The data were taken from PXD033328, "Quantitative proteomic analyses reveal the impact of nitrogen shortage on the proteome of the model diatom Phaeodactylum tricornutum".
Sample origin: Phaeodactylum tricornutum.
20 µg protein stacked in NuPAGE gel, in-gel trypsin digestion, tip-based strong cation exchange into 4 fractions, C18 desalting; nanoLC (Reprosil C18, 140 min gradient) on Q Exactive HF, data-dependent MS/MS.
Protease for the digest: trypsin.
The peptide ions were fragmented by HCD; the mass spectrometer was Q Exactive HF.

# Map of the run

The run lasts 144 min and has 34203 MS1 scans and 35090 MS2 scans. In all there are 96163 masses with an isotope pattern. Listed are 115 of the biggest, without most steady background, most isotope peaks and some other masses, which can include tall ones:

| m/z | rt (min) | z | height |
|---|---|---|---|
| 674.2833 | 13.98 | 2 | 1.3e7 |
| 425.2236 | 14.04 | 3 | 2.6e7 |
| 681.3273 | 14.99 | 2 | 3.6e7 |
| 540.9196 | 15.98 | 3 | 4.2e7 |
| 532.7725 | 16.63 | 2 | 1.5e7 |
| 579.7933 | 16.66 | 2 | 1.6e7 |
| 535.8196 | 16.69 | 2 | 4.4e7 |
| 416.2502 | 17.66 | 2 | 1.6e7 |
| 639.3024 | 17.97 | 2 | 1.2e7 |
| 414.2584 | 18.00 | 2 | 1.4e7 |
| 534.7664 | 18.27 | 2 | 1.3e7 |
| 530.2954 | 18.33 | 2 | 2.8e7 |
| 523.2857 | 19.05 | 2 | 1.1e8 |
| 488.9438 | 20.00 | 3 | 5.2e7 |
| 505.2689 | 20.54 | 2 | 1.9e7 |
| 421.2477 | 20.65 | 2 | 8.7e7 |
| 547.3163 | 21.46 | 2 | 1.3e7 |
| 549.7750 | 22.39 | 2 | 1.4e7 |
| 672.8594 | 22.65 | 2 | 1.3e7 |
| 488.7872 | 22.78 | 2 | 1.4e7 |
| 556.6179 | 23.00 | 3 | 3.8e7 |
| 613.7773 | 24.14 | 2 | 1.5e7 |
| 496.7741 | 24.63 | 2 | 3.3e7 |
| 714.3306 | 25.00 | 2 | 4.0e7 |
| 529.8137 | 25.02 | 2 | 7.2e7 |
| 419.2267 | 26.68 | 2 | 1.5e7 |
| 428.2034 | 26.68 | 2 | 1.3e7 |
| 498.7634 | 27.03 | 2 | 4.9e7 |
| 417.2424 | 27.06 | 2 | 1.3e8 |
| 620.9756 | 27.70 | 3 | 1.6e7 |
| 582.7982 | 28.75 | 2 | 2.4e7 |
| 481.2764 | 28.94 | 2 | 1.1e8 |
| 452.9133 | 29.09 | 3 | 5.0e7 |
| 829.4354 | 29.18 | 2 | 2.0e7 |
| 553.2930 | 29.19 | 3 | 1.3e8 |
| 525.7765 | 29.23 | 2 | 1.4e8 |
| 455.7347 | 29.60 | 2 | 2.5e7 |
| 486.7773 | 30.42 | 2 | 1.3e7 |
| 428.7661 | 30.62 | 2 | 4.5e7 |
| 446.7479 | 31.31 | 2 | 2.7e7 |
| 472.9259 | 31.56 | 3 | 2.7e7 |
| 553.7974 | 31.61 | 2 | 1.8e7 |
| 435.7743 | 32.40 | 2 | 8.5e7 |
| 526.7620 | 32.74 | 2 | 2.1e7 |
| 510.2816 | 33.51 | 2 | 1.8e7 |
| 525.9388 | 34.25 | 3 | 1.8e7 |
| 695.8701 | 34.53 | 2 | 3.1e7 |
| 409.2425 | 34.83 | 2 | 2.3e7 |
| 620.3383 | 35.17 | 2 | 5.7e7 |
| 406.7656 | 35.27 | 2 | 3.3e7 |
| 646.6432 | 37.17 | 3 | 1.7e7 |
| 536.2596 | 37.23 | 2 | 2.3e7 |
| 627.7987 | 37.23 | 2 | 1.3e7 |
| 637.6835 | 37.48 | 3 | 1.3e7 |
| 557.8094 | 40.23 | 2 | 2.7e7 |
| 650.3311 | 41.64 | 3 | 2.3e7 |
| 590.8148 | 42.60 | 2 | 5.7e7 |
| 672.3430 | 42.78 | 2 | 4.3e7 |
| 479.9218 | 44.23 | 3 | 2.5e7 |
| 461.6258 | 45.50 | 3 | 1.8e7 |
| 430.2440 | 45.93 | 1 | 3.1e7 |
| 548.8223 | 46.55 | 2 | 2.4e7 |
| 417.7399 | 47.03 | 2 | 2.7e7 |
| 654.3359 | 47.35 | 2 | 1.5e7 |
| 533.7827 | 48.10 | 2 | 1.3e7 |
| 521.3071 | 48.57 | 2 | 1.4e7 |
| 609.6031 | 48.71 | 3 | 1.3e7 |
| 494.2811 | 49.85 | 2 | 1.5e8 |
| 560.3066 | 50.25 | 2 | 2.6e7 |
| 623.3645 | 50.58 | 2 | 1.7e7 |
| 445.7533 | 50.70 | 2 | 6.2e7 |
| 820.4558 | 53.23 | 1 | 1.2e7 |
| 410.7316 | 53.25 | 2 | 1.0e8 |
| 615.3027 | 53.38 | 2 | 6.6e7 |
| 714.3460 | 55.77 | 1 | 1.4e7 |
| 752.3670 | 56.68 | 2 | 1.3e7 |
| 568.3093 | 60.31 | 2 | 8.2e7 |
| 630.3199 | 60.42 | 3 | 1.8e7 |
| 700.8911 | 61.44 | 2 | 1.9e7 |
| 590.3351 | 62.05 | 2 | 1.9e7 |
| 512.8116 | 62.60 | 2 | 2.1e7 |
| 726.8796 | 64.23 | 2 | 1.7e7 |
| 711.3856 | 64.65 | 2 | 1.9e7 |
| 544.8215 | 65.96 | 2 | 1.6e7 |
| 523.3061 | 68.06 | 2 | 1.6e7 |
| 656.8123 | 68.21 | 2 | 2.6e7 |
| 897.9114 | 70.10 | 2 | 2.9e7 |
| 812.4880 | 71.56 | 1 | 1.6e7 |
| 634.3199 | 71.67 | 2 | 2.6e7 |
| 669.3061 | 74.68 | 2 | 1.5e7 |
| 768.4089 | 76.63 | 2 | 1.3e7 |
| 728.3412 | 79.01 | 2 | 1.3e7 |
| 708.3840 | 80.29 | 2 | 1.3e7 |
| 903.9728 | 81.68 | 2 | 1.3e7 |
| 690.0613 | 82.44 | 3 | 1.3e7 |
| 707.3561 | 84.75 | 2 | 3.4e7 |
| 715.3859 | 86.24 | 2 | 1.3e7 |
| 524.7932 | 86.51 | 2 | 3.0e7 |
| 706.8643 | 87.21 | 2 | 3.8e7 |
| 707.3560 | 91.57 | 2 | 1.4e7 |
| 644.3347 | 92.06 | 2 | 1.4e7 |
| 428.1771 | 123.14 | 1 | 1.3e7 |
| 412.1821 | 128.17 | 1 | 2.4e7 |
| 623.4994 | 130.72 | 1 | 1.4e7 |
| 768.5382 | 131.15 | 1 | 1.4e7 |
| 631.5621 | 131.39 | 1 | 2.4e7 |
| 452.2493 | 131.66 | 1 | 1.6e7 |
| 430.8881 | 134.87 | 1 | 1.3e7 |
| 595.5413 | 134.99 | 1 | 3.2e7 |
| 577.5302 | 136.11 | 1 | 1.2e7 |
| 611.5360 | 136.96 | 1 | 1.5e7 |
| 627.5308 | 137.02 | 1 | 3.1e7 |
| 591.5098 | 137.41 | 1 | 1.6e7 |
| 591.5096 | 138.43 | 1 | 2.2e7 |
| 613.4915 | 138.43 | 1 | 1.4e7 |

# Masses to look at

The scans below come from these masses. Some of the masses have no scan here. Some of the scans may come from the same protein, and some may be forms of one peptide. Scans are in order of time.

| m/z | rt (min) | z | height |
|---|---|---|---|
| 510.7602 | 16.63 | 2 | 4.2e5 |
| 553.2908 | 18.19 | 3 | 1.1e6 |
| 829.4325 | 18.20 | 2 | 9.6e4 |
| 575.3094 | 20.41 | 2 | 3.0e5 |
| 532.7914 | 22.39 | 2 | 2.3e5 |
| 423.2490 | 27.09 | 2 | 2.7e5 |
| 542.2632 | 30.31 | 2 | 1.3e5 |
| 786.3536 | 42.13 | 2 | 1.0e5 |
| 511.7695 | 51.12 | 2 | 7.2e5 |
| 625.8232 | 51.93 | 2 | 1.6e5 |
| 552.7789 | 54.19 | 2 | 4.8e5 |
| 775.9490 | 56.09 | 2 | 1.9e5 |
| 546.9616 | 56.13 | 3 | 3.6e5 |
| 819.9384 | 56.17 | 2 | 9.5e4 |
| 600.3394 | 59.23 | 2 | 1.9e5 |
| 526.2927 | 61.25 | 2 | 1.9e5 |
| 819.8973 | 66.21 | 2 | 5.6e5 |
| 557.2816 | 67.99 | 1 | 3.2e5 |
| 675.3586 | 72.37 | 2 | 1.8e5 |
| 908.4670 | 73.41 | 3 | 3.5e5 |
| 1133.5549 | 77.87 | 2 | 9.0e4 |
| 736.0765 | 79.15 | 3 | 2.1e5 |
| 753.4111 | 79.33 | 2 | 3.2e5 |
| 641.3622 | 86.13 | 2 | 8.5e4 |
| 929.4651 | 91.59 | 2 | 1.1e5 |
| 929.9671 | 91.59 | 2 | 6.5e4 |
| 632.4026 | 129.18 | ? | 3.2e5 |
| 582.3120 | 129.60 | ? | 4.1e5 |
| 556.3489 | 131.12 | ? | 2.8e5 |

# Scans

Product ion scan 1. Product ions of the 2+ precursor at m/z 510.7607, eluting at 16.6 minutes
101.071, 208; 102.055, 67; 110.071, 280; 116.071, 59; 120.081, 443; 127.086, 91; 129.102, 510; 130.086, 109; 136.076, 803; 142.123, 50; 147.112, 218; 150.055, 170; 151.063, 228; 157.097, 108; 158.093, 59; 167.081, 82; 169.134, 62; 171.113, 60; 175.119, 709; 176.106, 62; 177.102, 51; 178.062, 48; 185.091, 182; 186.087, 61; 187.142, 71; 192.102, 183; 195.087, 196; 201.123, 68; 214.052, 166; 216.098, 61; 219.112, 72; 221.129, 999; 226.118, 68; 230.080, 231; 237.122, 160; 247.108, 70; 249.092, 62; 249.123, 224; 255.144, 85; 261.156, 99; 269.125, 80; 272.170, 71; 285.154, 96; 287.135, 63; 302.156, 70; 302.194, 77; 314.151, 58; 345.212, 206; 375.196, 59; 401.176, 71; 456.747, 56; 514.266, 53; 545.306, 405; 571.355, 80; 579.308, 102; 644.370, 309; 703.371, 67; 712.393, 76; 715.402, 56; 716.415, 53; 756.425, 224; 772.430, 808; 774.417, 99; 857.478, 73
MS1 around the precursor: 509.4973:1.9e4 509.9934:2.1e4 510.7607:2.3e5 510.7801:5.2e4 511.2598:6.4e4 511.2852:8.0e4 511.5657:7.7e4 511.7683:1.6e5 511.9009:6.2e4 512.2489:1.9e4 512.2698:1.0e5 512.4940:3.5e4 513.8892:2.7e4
Match: TM[Oxidation]GAVGIAER, probability 99%
From: FAD-binding domain-containing protein (PTTT1_LOCUS28407, A0A8J9SBA2)
Fragment assignments: 772.43 is y(8) | 175.12 is y(1) | 545.31 is y(5) | 644.37 is y(6) | 185.09 is b(2)-CH4SO | 285.15 is int(GAVG) | 102.06 is imm(E) | 287.14 is y(2)-NH3 | 249.09 is b(2) | 158.09 is y(1)-NH3 | 375.20 is y(3) | 715.40 is y(7)

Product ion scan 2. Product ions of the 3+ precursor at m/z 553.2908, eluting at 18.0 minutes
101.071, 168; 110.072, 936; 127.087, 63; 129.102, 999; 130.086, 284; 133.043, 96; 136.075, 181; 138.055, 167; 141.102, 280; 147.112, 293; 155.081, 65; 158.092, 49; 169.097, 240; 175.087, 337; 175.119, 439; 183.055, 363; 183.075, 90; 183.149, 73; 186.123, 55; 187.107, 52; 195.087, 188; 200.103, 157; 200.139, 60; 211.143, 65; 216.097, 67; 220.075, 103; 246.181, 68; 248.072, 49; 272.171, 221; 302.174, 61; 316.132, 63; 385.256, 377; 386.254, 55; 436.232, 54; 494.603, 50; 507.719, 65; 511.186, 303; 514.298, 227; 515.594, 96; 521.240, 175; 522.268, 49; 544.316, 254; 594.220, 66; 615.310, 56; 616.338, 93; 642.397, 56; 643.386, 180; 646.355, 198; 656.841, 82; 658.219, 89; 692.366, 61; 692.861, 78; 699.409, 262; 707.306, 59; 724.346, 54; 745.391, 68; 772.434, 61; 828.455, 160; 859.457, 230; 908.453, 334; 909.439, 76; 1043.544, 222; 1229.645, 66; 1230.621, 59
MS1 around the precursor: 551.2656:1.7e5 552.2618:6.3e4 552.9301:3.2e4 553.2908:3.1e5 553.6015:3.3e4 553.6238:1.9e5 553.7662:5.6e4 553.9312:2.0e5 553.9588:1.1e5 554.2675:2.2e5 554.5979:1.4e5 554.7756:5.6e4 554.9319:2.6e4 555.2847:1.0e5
Match: IPAM[Oxidation]SVSQEGKEPLR, probability 99%
From: a variant or close relative of Glutathione S-transferase (PHATRDRAFT_bd420, B7S3U7)
Fragment assignments: 175.12 is y(1) | 385.26 is y(3) | 699.41 is y(6) | 514.30 is y(4) | 1043.54 is y(9) | 101.07 is imm(Q) | 828.46 is y(7) | 515.59 is y(14)+++ | 183.15 is a(2) | 1229.65 is y(11) | 211.14 is b(2) | 615.31 is b(6) | 642.40 is y(5) | 158.09 is y(1)-NH3 | 522.27 is y(9)++

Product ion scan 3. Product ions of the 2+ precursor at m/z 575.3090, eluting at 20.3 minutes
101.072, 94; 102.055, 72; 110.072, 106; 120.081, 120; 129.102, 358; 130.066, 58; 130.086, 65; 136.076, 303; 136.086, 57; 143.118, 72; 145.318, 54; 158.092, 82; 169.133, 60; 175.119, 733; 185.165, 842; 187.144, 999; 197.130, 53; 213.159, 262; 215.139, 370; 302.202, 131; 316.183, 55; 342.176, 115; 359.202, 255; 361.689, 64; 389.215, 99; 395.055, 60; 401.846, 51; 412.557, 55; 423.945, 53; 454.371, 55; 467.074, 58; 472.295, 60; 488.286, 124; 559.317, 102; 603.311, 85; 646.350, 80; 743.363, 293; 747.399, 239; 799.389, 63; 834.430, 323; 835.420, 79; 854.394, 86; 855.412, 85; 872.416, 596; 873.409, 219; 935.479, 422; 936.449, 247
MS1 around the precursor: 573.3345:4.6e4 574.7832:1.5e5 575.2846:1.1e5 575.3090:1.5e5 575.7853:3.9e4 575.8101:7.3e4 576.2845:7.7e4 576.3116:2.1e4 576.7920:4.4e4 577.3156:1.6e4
Match: TLTSTSSLPSR, probability 99%
From: DUF1995 domain-containing protein (PHATRDRAFT_38149, B7G530)
Fragment assignments: 187.14 is a(2) | 175.12 is y(1) | 935.48 is y(9) | 215.14 is b(2) | 834.43 is y(8) | 359.20 is y(3) | 747.40 is y(7) | 342.18 is y(3)-NH3 | 559.32 is y(5) | 158.09 is y(1)-NH3 | 646.35 is y(6) | 316.18 is b(3) | 197.13 is b(2)-H2O

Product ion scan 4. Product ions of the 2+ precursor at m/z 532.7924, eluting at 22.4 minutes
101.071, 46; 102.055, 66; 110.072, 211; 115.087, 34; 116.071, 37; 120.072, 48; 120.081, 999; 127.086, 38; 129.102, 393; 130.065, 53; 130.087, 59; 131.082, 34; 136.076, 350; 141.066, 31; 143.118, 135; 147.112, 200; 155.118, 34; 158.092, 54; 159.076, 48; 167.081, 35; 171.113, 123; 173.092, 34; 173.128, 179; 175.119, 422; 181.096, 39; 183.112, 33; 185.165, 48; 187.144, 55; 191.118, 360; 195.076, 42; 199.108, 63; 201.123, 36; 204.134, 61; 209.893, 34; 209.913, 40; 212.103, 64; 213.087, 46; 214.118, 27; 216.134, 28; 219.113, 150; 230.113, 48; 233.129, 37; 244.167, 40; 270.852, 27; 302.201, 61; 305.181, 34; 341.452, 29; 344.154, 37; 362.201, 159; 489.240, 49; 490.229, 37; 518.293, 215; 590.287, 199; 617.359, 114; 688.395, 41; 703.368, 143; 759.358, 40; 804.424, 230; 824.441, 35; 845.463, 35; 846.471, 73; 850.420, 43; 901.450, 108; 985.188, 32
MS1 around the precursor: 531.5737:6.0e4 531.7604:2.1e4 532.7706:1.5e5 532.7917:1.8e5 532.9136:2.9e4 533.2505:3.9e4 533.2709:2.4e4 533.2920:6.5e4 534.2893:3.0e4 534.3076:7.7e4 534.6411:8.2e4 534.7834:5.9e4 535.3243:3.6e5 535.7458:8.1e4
Match: LSM[Oxidation]AVGKTGGK, probability 98%
From: Thioredoxin domain-containing protein (PTTT1_LOCUS1225, A0A8J9S1D1)
Fragment assignments: 129.10 is y(1)-H2O | 804.42 is b(8) | 147.11 is y(1) | 173.13 is a(2) | 362.20 is y(4) | 703.37 is b(7) | 901.45 is b(10)-NH3 | 204.13 is y(2) | 130.09 is y(1)-NH3 | 201.12 is b(2) | 183.11 is b(2)-H2O

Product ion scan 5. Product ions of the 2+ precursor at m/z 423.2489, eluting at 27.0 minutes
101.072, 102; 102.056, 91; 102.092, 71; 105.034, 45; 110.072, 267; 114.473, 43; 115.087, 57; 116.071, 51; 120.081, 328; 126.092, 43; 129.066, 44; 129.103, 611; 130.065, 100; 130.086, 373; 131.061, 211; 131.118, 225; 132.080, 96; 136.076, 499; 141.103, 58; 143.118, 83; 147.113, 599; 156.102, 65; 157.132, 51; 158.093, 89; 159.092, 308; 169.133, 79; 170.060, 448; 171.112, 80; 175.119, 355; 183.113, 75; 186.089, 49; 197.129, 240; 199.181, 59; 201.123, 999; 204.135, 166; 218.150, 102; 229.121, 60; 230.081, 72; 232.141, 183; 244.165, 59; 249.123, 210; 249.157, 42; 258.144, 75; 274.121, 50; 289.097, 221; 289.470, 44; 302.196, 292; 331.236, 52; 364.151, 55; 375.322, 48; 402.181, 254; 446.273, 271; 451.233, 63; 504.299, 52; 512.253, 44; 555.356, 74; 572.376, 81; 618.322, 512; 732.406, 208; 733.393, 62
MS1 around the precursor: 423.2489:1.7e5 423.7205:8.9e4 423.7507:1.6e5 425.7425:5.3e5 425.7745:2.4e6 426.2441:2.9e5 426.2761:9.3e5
Match: LC[Carbamidomethyl]QLLAK, probability 99%
From: V-type proton ATPase subunit a (PHATRDRAFT_28794, B7G3I2)
Fragment assignments: 201.12 is y(2)-NH3 | 129.10 is y(1)-H2O | 147.11 is y(1) | 130.09 is y(1)-NH3 | 402.18 is b(3) | 732.41 is y(6) | 101.07 is imm(Q) | 218.15 is y(2) | 572.38 is y(5) | 555.36 is y(5)-NH3 | 331.24 is y(3) | 274.12 is b(2)

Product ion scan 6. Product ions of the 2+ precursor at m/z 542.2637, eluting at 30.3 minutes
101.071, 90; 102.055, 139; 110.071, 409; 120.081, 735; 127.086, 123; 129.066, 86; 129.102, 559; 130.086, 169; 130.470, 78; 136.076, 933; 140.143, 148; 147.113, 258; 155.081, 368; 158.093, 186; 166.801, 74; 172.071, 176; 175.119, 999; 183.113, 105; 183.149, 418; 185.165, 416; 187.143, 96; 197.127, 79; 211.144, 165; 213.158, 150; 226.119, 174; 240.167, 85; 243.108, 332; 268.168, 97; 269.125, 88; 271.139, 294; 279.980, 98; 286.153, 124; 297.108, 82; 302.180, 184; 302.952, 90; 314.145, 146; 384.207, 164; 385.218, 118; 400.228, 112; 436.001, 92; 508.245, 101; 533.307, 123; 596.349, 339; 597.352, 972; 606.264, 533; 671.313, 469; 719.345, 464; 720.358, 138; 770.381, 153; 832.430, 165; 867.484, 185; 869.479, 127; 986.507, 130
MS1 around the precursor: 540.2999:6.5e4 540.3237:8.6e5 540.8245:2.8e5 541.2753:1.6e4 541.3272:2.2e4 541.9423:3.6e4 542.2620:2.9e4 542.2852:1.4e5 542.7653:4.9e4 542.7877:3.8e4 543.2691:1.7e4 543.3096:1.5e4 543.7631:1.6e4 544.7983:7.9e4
Match: GANAVYFGER, probability 99%
From: V-type proton ATPase subunit a (PHATRDRAFT_28794, B7G3I2)
Fragment assignments: 175.12 is y(1) | 136.08 is imm(Y) | 120.08 is imm(F) | 671.31 is y(5) | 243.11 is b(3) | 158.09 is y(1)-NH3 | 770.38 is y(6) | 314.15 is b(4) | 102.06 is imm(E) | 286.15 is y(2)-H2O | 508.25 is y(4) | 101.07 is a(2) | 129.07 is b(2)

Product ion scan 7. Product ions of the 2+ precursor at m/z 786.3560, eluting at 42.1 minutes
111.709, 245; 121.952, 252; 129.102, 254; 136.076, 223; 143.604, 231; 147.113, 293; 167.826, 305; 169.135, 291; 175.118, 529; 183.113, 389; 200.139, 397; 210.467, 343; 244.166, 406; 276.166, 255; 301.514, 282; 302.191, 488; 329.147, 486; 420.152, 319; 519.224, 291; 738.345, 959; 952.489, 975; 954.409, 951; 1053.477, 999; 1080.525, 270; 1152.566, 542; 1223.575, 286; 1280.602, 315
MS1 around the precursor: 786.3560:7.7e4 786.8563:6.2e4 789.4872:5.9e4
Match: TSC[Carbamidomethyl]AVVTDFGEETR, probability 99%
From: 40S ribosomal protein S12 (PTTT1_LOCUS1961, A0A8J9SUL4)
Fragment assignments: 1053.48 is y(9) | 738.35 is y(6) | 954.41 is y(8) | 1152.57 is y(10) | 175.12 is y(1) | 420.15 is b(4) | 519.22 is b(5) | 1223.58 is y(11) | 276.17 is y(2)

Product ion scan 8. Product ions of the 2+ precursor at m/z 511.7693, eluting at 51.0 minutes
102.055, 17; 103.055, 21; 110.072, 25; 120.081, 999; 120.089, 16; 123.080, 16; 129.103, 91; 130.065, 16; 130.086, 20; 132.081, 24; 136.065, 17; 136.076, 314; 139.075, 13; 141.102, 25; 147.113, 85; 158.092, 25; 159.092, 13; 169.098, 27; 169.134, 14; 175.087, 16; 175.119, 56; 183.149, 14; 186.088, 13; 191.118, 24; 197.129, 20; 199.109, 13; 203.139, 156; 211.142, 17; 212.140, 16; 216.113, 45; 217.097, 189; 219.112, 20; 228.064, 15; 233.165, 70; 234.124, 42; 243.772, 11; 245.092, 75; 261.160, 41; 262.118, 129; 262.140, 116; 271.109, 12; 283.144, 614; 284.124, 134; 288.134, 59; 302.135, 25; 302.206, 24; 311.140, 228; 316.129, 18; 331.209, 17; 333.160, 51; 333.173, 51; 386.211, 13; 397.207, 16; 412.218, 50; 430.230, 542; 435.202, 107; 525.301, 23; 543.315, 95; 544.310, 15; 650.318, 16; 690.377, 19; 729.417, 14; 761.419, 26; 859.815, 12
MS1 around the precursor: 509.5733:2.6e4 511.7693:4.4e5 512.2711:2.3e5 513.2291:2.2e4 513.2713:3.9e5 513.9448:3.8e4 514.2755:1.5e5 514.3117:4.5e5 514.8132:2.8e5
Match: FNAFLPADK, probability 99%
From: Glutathione S-transferase (PHATRDRAFT_bd420, B7S3U7)
Fragment assignments: 120.08 is imm(F) | 430.23 is y(4) | 284.12 is int(PAD) | 262.12 is b(2) | 262.14 is y(2) | 543.32 is y(5) | 129.10 is y(1)-H2O | 147.11 is y(1) | 245.09 is b(2)-NH3 | 233.17 is int(FL-CO) | 333.17 is y(3) | 333.16 is b(3) | 412.22 is y(4)-H2O | 234.12 is a(2) | 261.16 is int(FL) | 169.10 is int(PA) | 761.42 is y(7) | 158.09 is int(NA-CO) | 141.10 is int(PA-CO) | 191.12 is int(AF-CO) | 525.30 is y(5)-H2O | 219.11 is int(AF) | 130.09 is y(1)-NH3 | 690.38 is y(6) | 316.13 is b(3)-NH3 | 211.14 is int(LP) | 397.21 is int(LPAD) | 183.15 is int(LP-CO) | 186.09 is int(NA)

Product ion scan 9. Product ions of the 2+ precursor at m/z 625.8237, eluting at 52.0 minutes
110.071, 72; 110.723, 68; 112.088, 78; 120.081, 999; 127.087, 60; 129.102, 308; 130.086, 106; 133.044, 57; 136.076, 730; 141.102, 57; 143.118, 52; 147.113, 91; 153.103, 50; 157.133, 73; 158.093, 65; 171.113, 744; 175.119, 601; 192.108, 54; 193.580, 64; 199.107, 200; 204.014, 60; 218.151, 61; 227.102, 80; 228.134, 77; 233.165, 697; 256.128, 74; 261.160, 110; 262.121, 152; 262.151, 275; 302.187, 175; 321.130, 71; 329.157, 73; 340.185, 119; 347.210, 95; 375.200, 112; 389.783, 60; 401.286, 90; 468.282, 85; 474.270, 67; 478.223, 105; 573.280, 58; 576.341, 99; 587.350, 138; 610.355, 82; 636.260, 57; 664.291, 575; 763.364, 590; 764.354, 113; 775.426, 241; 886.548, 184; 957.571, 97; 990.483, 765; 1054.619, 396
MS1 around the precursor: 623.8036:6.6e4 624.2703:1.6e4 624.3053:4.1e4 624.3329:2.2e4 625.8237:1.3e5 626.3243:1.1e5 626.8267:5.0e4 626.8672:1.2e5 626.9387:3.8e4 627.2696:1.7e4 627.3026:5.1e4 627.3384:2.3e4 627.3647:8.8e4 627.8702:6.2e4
Match: LFGGIVGESESR, probability 99%
From: Uncharacterized AAA domain-containing protein ycf46 (ycf46, Q5D708)
Fragment assignments: 120.08 is imm(F) | 990.48 is y(10) | 171.11 is int(GI) | 233.17 is a(2) | 175.12 is y(1) | 763.36 is y(7) | 664.29 is y(6) | 262.15 is y(2) | 262.12 is int(FGG) | 587.35 is b(6) | 375.20 is b(4) | 261.16 is b(2) | 478.22 is y(4) | 347.21 is a(4) | 112.09 is imm(R-NH3) | 228.13 is int(GGI) | 158.09 is y(1)-NH3 | 143.12 is int(GI-CO)

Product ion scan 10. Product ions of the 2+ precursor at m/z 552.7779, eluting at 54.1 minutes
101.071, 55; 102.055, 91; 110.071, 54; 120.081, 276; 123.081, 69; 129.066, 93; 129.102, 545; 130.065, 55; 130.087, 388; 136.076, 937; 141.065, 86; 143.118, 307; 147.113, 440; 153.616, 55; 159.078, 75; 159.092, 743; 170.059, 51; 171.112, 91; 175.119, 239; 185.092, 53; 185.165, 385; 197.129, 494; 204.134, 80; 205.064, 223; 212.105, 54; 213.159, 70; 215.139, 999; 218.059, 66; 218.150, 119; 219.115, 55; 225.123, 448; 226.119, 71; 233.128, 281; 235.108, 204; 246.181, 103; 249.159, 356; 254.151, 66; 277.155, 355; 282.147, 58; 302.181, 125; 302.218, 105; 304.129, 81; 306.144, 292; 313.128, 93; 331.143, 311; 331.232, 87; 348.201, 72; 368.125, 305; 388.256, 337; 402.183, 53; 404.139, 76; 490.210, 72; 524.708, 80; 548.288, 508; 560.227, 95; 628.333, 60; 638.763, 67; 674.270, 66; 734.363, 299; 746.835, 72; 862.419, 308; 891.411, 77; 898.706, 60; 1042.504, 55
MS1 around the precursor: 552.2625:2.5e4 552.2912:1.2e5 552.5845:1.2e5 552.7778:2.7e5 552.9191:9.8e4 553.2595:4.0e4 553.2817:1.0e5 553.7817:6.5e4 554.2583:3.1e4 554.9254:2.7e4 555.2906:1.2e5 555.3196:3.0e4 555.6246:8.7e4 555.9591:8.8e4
Match: ELGAWC[Carbamidomethyl]GLAK, probability 99%
From: 40S ribosomal protein S12 (PTTT1_LOCUS1961, A0A8J9SUL4)
Fragment assignments: 215.14 is a(2) | 159.09 is imm(W) | 129.10 is y(1)-H2O | 548.29 is y(5) | 225.12 is b(2)-H2O | 147.11 is y(1) | 130.09 is y(1)-NH3 | 388.26 is y(4) | 331.14 is int(C[Carbamidomethyl]GL) | 862.42 is y(8) | 734.36 is y(6) | 218.15 is y(2) | 102.06 is a(1) | 331.23 is y(3) | 404.14 is int(WC[Carbamidomethyl]G) | 282.15 is b(3)-H2O | 402.18 is int(C[Carbamidomethyl]GLA)

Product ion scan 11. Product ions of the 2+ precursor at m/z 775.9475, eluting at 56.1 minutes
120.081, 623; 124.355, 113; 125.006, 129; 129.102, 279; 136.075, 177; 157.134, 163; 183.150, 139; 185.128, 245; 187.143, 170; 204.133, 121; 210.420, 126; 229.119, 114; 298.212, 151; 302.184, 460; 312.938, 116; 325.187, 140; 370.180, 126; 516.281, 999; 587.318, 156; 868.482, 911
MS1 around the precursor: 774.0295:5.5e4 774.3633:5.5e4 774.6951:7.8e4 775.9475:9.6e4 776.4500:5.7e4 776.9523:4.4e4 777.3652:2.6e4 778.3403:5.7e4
Match: ALIASAGVPIAAPSANK, probability 90%
From: Threonylcarbamoyl-AMP synthase (PTTT1_LOCUS51910, A0A8J9TZ94)
Fragment assignments: 516.28 is y(5) | 868.48 is y(9) | 129.10 is y(1)-H2O | 185.13 is b(2) | 157.13 is a(2) | 587.32 is y(6) | 298.21 is b(3) | 325.19 is int(AGVP)

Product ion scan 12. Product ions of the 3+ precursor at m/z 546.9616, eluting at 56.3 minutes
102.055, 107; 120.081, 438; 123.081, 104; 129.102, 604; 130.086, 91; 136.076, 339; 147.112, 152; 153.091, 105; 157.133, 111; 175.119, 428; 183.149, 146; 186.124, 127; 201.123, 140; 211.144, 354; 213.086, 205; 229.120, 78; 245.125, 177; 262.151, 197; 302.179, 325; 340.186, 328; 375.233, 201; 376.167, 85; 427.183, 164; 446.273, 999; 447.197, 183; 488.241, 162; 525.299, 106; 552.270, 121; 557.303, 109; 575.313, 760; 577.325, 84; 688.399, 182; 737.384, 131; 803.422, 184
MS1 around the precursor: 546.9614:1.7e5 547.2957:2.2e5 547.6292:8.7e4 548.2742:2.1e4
Match: GKPLEPDVDLEAISR, probability 99%
From: AAA+ ATPase domain-containing protein (PHATRDRAFT_17504, B7FPI1)
Fragment assignments: 446.27 is y(4) | 575.31 is y(5) | 175.12 is y(1) | 211.14 is int(PL) | 340.19 is int(PLE) | 213.09 is int(PD) | 375.23 is y(3) | 262.15 is y(2) | 803.42 is y(7) | 688.40 is y(6) | 245.13 is y(2)-NH3 | 427.18 is int(PDVD) | 183.15 is int(PL-CO) | 201.12 is int(IS) | 737.38 is b(7) | 186.12 is b(2) | 552.27 is int(PLEPD) | 557.30 is y(5)-H2O | 102.06 is imm(E) | 525.30 is b(5) | 229.12 is int(DL)

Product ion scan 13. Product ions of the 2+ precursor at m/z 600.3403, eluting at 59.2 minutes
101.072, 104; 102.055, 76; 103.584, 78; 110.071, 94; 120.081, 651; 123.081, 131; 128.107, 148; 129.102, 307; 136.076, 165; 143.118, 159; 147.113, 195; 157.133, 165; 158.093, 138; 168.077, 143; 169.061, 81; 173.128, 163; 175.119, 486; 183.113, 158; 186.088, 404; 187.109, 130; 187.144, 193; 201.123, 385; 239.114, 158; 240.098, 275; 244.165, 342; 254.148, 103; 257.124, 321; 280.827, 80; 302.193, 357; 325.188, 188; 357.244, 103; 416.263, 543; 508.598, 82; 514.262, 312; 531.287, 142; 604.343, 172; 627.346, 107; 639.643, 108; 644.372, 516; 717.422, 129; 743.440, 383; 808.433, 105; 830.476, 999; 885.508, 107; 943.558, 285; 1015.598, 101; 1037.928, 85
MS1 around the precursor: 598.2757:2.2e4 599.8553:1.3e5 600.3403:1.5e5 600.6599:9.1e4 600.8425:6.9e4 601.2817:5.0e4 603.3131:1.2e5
Match: QGAISVLDLQR, probability 99%
From: Threonylcarbamoyl-AMP synthase (PTTT1_LOCUS51910, A0A8J9TZ94)
Fragment assignments: 830.48 is y(7) | 416.26 is y(3) | 644.37 is y(5) | 175.12 is y(1) | 186.09 is b(2) | 201.12 is int(IS) | 743.44 is y(6) | 257.12 is b(3) | 514.26 is y(4)-NH3 | 943.56 is y(8) | 240.10 is b(3)-NH3 | 173.13 is int(IS-CO) | 239.11 is b(3)-H2O | 183.11 is int(IS-H2O) | 168.08 is b(2)-H2O | 531.29 is y(4) | 158.09 is a(2) | 187.11 is int(SV) | 627.35 is y(5)-NH3 | 101.07 is a(1) | 169.06 is b(2)-NH3

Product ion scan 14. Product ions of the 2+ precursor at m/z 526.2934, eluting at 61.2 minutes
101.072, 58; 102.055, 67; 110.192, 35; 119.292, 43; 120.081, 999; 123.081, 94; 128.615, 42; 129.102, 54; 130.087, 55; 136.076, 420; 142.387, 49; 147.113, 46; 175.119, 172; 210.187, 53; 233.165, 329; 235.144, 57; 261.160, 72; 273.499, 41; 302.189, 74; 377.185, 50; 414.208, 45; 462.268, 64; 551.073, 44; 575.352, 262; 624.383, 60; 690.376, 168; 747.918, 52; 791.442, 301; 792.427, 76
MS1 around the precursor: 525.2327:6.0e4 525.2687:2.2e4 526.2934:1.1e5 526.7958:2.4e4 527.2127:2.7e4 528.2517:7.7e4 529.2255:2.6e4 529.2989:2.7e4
Match: FLTDLSISR, probability 99%
From: Uncharacterized AAA domain-containing protein ycf46 (ycf46, Q5D708)
Fragment assignments: 120.08 is imm(F) | 233.17 is a(2) | 575.35 is y(5) | 175.12 is y(1) | 690.38 is y(6) | 261.16 is b(2) | 462.27 is y(4)

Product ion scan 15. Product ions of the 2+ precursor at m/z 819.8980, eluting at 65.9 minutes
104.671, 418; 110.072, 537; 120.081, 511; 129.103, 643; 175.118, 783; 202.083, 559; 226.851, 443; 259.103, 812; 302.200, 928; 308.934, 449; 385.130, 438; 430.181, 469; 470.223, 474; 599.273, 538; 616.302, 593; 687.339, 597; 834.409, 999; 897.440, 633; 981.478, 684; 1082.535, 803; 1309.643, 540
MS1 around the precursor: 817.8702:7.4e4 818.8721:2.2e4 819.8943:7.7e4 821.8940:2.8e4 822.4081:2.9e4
Match: SNGAGGLTFFAPQESR, probability 99%
From: AAA+ ATPase domain-containing protein (PHATRDRAFT_17504, B7FPI1)
Fragment assignments: 834.41 is y(7) | 259.10 is b(3) | 1082.54 is y(9) | 175.12 is y(1) | 981.48 is y(8) | 687.34 is y(6) | 616.30 is y(5) | 202.08 is b(2) | 1309.64 is y(12) | 599.27 is y(5)-NH3 | 120.08 is imm(F)

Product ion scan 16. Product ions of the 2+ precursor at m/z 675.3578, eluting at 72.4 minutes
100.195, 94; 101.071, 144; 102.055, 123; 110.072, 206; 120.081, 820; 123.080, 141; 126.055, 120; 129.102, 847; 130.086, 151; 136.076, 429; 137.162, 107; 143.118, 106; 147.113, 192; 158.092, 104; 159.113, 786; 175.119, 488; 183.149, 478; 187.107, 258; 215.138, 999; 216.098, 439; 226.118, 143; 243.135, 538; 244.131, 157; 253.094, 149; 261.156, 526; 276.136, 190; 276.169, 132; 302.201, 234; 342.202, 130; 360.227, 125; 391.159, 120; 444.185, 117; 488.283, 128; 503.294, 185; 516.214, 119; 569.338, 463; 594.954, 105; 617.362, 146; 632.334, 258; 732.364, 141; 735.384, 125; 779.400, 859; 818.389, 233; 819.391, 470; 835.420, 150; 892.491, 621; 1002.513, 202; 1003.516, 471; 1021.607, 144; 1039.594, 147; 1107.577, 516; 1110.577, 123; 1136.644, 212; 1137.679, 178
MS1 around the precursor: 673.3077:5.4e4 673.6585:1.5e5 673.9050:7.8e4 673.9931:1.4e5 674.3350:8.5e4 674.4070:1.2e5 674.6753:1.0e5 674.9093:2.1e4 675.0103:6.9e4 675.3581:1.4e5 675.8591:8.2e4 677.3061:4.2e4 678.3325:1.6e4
Match: LESQLFENLTR, probability 99%
From: Uncharacterized AAA domain-containing protein ycf46 (ycf46, Q5D708)
Fragment assignments: 215.14 is a(2) | 779.40 is y(6) | 120.08 is imm(F) | 892.49 is y(7) | 243.14 is b(2) | 1107.58 is y(9) | 175.12 is y(1) | 1003.52 is y(8)-NH3 | 632.33 is y(5) | 503.29 is y(4) | 101.07 is imm(Q) | 276.17 is y(2) | 102.06 is imm(E) | 391.16 is int(FEN) | 158.09 is y(1)-NH3

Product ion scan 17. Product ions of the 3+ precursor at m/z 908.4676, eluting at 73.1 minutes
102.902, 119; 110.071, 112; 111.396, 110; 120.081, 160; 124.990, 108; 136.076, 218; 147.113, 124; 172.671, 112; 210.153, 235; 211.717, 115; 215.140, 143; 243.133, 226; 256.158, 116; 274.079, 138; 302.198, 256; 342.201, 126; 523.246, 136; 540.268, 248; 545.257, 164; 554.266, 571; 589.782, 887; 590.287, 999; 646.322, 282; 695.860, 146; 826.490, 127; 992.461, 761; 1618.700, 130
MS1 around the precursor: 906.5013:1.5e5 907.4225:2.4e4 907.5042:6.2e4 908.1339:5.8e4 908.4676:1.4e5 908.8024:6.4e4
Match: ELVAYHEAGHAIVGALVPDYDQVQK selected as M+1, probability 90%
From: AAA+ ATPase domain-containing protein (PHATRDRAFT_17504, B7FPI1)
Fragment assignments: 590.29 is b(11)++ isotope | 589.78 is b(11)++ | 992.46 is y(8) | 554.27 is b(10)++ | 646.32 is b(12)++ | 243.13 is b(2) | 136.08 is imm(Y) | 545.26 is b(10)-H2O++ | 695.86 is b(13)++ | 215.14 is a(2) | 342.20 is b(3) | 147.11 is y(1) | 110.07 is imm(H)

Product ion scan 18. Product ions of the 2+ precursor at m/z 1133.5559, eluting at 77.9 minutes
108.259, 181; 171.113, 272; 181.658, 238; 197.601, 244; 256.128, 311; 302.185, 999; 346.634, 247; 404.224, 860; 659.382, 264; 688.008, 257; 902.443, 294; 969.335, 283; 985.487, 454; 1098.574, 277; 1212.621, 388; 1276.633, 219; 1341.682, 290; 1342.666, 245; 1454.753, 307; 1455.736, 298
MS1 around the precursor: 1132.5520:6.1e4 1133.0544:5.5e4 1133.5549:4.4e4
Match: TPGFSGAQLENLM[Oxidation]NEAAISAAR selected as M+2, probability 60%; alternatively other, probability 40%
From: AAA+ ATPase domain-containing protein (PHATRDRAFT_17504, B7FPI1), if the peptide is right
Fragment assignments: 404.22 is y(4) | 256.13 is b(3) | 1454.75 is y(14)-CH4SO | 1341.68 is y(13)-CH4SO | 171.11 is a(2) | 659.38 is y(7) | 1276.63 is y(12)

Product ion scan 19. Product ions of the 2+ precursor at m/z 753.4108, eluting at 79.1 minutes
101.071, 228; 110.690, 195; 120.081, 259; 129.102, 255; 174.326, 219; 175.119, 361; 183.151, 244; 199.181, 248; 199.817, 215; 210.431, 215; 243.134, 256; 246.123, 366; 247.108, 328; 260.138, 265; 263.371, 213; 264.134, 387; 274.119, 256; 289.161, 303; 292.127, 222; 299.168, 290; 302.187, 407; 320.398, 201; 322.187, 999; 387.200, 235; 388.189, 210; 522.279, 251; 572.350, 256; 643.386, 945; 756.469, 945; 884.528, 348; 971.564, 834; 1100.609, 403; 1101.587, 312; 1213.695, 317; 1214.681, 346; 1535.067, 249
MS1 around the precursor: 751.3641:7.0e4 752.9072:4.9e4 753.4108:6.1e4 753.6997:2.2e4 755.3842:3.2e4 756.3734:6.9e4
Match: QYLESQLAVALGGR selected as M+1, probability 99%
From: AAA+ ATPase domain-containing protein (PHATRDRAFT_17504, B7FPI1)
Fragment assignments: 643.39 is y(7) | 756.47 is y(8) | 971.56 is y(10) | 1100.61 is y(11) | 264.13 is a(2) | 175.12 is y(1) | 884.53 is y(9) | 1213.70 is y(12) | 289.16 is y(3) | 299.17 is int(ALGG) | 243.13 is int(LE) | 274.12 is b(2)-H2O | 572.35 is y(6) | 387.20 is b(3)-H2O | 101.07 is a(1) | 292.13 is b(2) | 388.19 is b(3)-NH3

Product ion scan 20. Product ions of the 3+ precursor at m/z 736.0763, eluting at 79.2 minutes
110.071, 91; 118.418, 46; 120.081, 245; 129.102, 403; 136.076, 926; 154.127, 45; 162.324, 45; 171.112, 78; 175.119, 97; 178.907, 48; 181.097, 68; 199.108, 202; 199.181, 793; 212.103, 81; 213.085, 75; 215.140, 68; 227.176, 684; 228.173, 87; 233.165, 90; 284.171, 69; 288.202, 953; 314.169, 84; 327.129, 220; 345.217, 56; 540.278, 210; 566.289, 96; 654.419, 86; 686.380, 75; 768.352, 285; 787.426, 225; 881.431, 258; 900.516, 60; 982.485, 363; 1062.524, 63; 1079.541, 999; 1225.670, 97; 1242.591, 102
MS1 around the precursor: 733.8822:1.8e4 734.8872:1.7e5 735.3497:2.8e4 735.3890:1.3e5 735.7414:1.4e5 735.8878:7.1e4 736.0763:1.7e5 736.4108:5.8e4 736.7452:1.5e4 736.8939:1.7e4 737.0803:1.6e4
Match: VKIEALPNDPDLLTSLTTHK selected as M+1, probability 90%
From: AAA+ ATPase domain-containing protein (PHATRDRAFT_17504, B7FPI1)
Fragment assignments: 129.10 is y(1)-H2O | 787.43 is y(7) | 1225.67 is y(11) | 110.07 is imm(H) | 228.17 is b(2) | 654.42 is b(6) | 686.38 is y(6) | 284.17 is y(2) | 900.52 is y(8)

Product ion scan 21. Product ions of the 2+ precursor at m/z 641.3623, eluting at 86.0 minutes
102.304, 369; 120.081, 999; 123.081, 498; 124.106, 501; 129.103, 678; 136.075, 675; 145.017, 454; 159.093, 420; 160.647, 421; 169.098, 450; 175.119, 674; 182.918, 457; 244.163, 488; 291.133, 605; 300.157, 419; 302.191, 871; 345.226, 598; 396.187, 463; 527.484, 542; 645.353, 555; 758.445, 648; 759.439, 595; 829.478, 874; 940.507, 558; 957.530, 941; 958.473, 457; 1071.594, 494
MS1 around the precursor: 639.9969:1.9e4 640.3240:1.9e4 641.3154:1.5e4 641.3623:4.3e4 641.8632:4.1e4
Match: NPLQALELVER, probability 98%
From: Uncharacterized AAA domain-containing protein ycf46 (ycf46, Q5D708)
Fragment assignments: 957.53 is y(8) | 829.48 is y(7) | 175.12 is y(1) | 758.45 is y(6) | 940.51 is y(8)-NH3 | 645.35 is y(5)

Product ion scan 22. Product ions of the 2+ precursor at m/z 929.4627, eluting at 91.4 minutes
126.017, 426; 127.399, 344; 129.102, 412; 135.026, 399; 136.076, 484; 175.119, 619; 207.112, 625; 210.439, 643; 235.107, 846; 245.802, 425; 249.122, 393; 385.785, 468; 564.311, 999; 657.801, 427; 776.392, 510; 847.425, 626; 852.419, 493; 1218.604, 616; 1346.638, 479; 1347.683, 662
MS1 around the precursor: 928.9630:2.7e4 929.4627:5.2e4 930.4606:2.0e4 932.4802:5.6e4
Match: SFIYGAGNTVAPDELFR selected as M+1, probability 90%
From: Peptidase M3A/M3B catalytic domain-containing protein (PHATRDRAFT_48190, B7G6A3)
Fragment assignments: 564.31 is y(4) | 235.11 is b(2) | 847.43 is y(7) | 207.11 is a(2) | 175.12 is y(1) | 1218.60 is y(11) | 776.39 is y(6) | 136.08 is imm(Y)

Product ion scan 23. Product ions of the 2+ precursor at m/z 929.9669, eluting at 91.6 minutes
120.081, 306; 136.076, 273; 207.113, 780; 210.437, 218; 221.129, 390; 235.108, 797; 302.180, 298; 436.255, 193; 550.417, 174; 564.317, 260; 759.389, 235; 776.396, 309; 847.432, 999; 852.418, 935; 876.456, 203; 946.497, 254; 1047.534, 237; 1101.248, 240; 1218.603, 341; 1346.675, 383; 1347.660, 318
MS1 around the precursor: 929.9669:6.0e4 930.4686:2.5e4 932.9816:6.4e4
Match: SFIYGAGNTVAPDELFR selected as M+2, probability 99%
From: Peptidase M3A/M3B catalytic domain-containing protein (PHATRDRAFT_48190, B7G6A3)
Fragment assignments: 847.43 is y(7) | 235.11 is b(2) | 207.11 is a(2) | 1346.68 is y(13) | 1218.60 is y(11) | 776.40 is y(6) | 120.08 is imm(F) | 136.08 is imm(Y) | 564.32 is y(4) | 946.50 is y(8) | 1047.53 is y(9) | 876.46 is y(16)-H2O++

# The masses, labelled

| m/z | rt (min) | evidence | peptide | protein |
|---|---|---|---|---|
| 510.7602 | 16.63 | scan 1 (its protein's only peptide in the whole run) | TM[Oxidation]GAVGIAER | FAD-binding domain-containing protein (A0A8J9SBA2) (rests on one peptide) |
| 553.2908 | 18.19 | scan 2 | IPAM[Oxidation]SVSQEGKEPLR | a variant or close relative of Glutathione S-transferase (B7S3U7) |
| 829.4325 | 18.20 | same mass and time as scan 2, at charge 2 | IPAM[Oxidation]SVSQEGKEPLR | a variant or close relative of Glutathione S-transferase (B7S3U7) |
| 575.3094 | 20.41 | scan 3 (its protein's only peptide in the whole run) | TLTSTSSLPSR | DUF1995 domain-containing protein (B7G530) (rests on one peptide) |
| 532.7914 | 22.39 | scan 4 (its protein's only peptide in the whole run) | LSM[Oxidation]AVGKTGGK | Thioredoxin domain-containing protein (A0A8J9S1D1) (rests on one peptide) |
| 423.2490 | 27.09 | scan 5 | LC[Carbamidomethyl]QLLAK | V-type proton ATPase subunit a (B7G3I2) |
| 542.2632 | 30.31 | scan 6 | GANAVYFGER | V-type proton ATPase subunit a (B7G3I2) |
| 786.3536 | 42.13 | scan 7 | TSC[Carbamidomethyl]AVVTDFGEETR | 40S ribosomal protein S12 (A0A8J9SUL4) |
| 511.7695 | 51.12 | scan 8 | FNAFLPADK | Glutathione S-transferase (B7S3U7) |
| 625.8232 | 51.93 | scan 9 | LFGGIVGESESR | ycf46 |
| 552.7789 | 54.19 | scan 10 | ELGAWC[Carbamidomethyl]GLAK | 40S ribosomal protein S12 (A0A8J9SUL4) |
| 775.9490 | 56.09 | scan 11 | ALIASAGVPIAAPSANK | Threonylcarbamoyl-AMP synthase (A0A8J9TZ94) |
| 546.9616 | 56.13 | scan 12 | GKPLEPDVDLEAISR | AAA+ ATPase domain-containing protein (B7FPI1) |
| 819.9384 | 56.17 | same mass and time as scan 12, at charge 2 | GKPLEPDVDLEAISR | AAA+ ATPase domain-containing protein (B7FPI1) |
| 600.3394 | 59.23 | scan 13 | QGAISVLDLQR | Threonylcarbamoyl-AMP synthase (A0A8J9TZ94) |
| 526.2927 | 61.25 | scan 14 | FLTDLSISR | ycf46 |
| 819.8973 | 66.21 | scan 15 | SNGAGGLTFFAPQESR | AAA+ ATPase domain-containing protein (B7FPI1) |
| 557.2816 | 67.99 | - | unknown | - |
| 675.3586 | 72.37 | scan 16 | LESQLFENLTR | ycf46 |
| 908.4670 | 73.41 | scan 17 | ELVAYHEAGHAIVGALVPDYDQVQK selected as M+1 | AAA+ ATPase domain-containing protein (B7FPI1) |
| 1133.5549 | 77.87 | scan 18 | TPGFSGAQLENLM[Oxidation]NEAAISAAR selected as M+2 (uncertain) | AAA+ ATPase domain-containing protein (B7FPI1), if the peptide is right |
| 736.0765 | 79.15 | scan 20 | VKIEALPNDPDLLTSLTTHK selected as M+1 | AAA+ ATPase domain-containing protein (B7FPI1) |
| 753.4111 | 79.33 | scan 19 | QYLESQLAVALGGR selected as M+1 | AAA+ ATPase domain-containing protein (B7FPI1) |
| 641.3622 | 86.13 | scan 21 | NPLQALELVER | ycf46 |
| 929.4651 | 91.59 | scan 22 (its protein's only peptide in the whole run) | SFIYGAGNTVAPDELFR selected as M+1 | Peptidase M3A/M3B catalytic domain-containing protein (B7G6A3) (rests on one peptide) |
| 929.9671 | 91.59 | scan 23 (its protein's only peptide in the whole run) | SFIYGAGNTVAPDELFR selected as M+2 | Peptidase M3A/M3B catalytic domain-containing protein (B7G6A3) (rests on one peptide) |
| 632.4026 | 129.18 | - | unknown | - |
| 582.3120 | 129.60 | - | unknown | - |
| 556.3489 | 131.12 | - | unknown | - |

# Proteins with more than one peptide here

- Scans 2 and 8: 2 peptides of Glutathione S-transferase (PHATRDRAFT_bd420, B7S3U7) or of its close relatives.
- Scans 5 and 6: 2 peptides of V-type proton ATPase subunit a (PHATRDRAFT_28794, B7G3I2). These scans cover residues 285-291 and 552-561 of its 818 residues.
- Scans 7 and 10: 2 peptides of 40S ribosomal protein S12 (PTTT1_LOCUS1961, A0A8J9SUL4). These scans cover residues 63-72 and 85-98 of its 116 residues.
- Scans 9, 14, 16 and 21: 4 peptides of Uncharacterized AAA domain-containing protein ycf46 (ycf46, Q5D708). These scans cover residues 66-76, 93-101, 162-172 and 295-306 of its 497 residues.
- Scans 11 and 13: 2 peptides of Threonylcarbamoyl-AMP synthase (PTTT1_LOCUS51910, A0A8J9TZ94). These scans cover residues 124-140 and 196-206 of its 357 residues.
- Scans 12, 15, 17, 19 and 20: 5 peptides of AAA+ ATPase domain-containing protein (PHATRDRAFT_17504, B7FPI1). These scans cover residues 103-122, 380-394, 452-476, 483-498 and 507-520 of its 673 residues. Scan 18 may belong here too.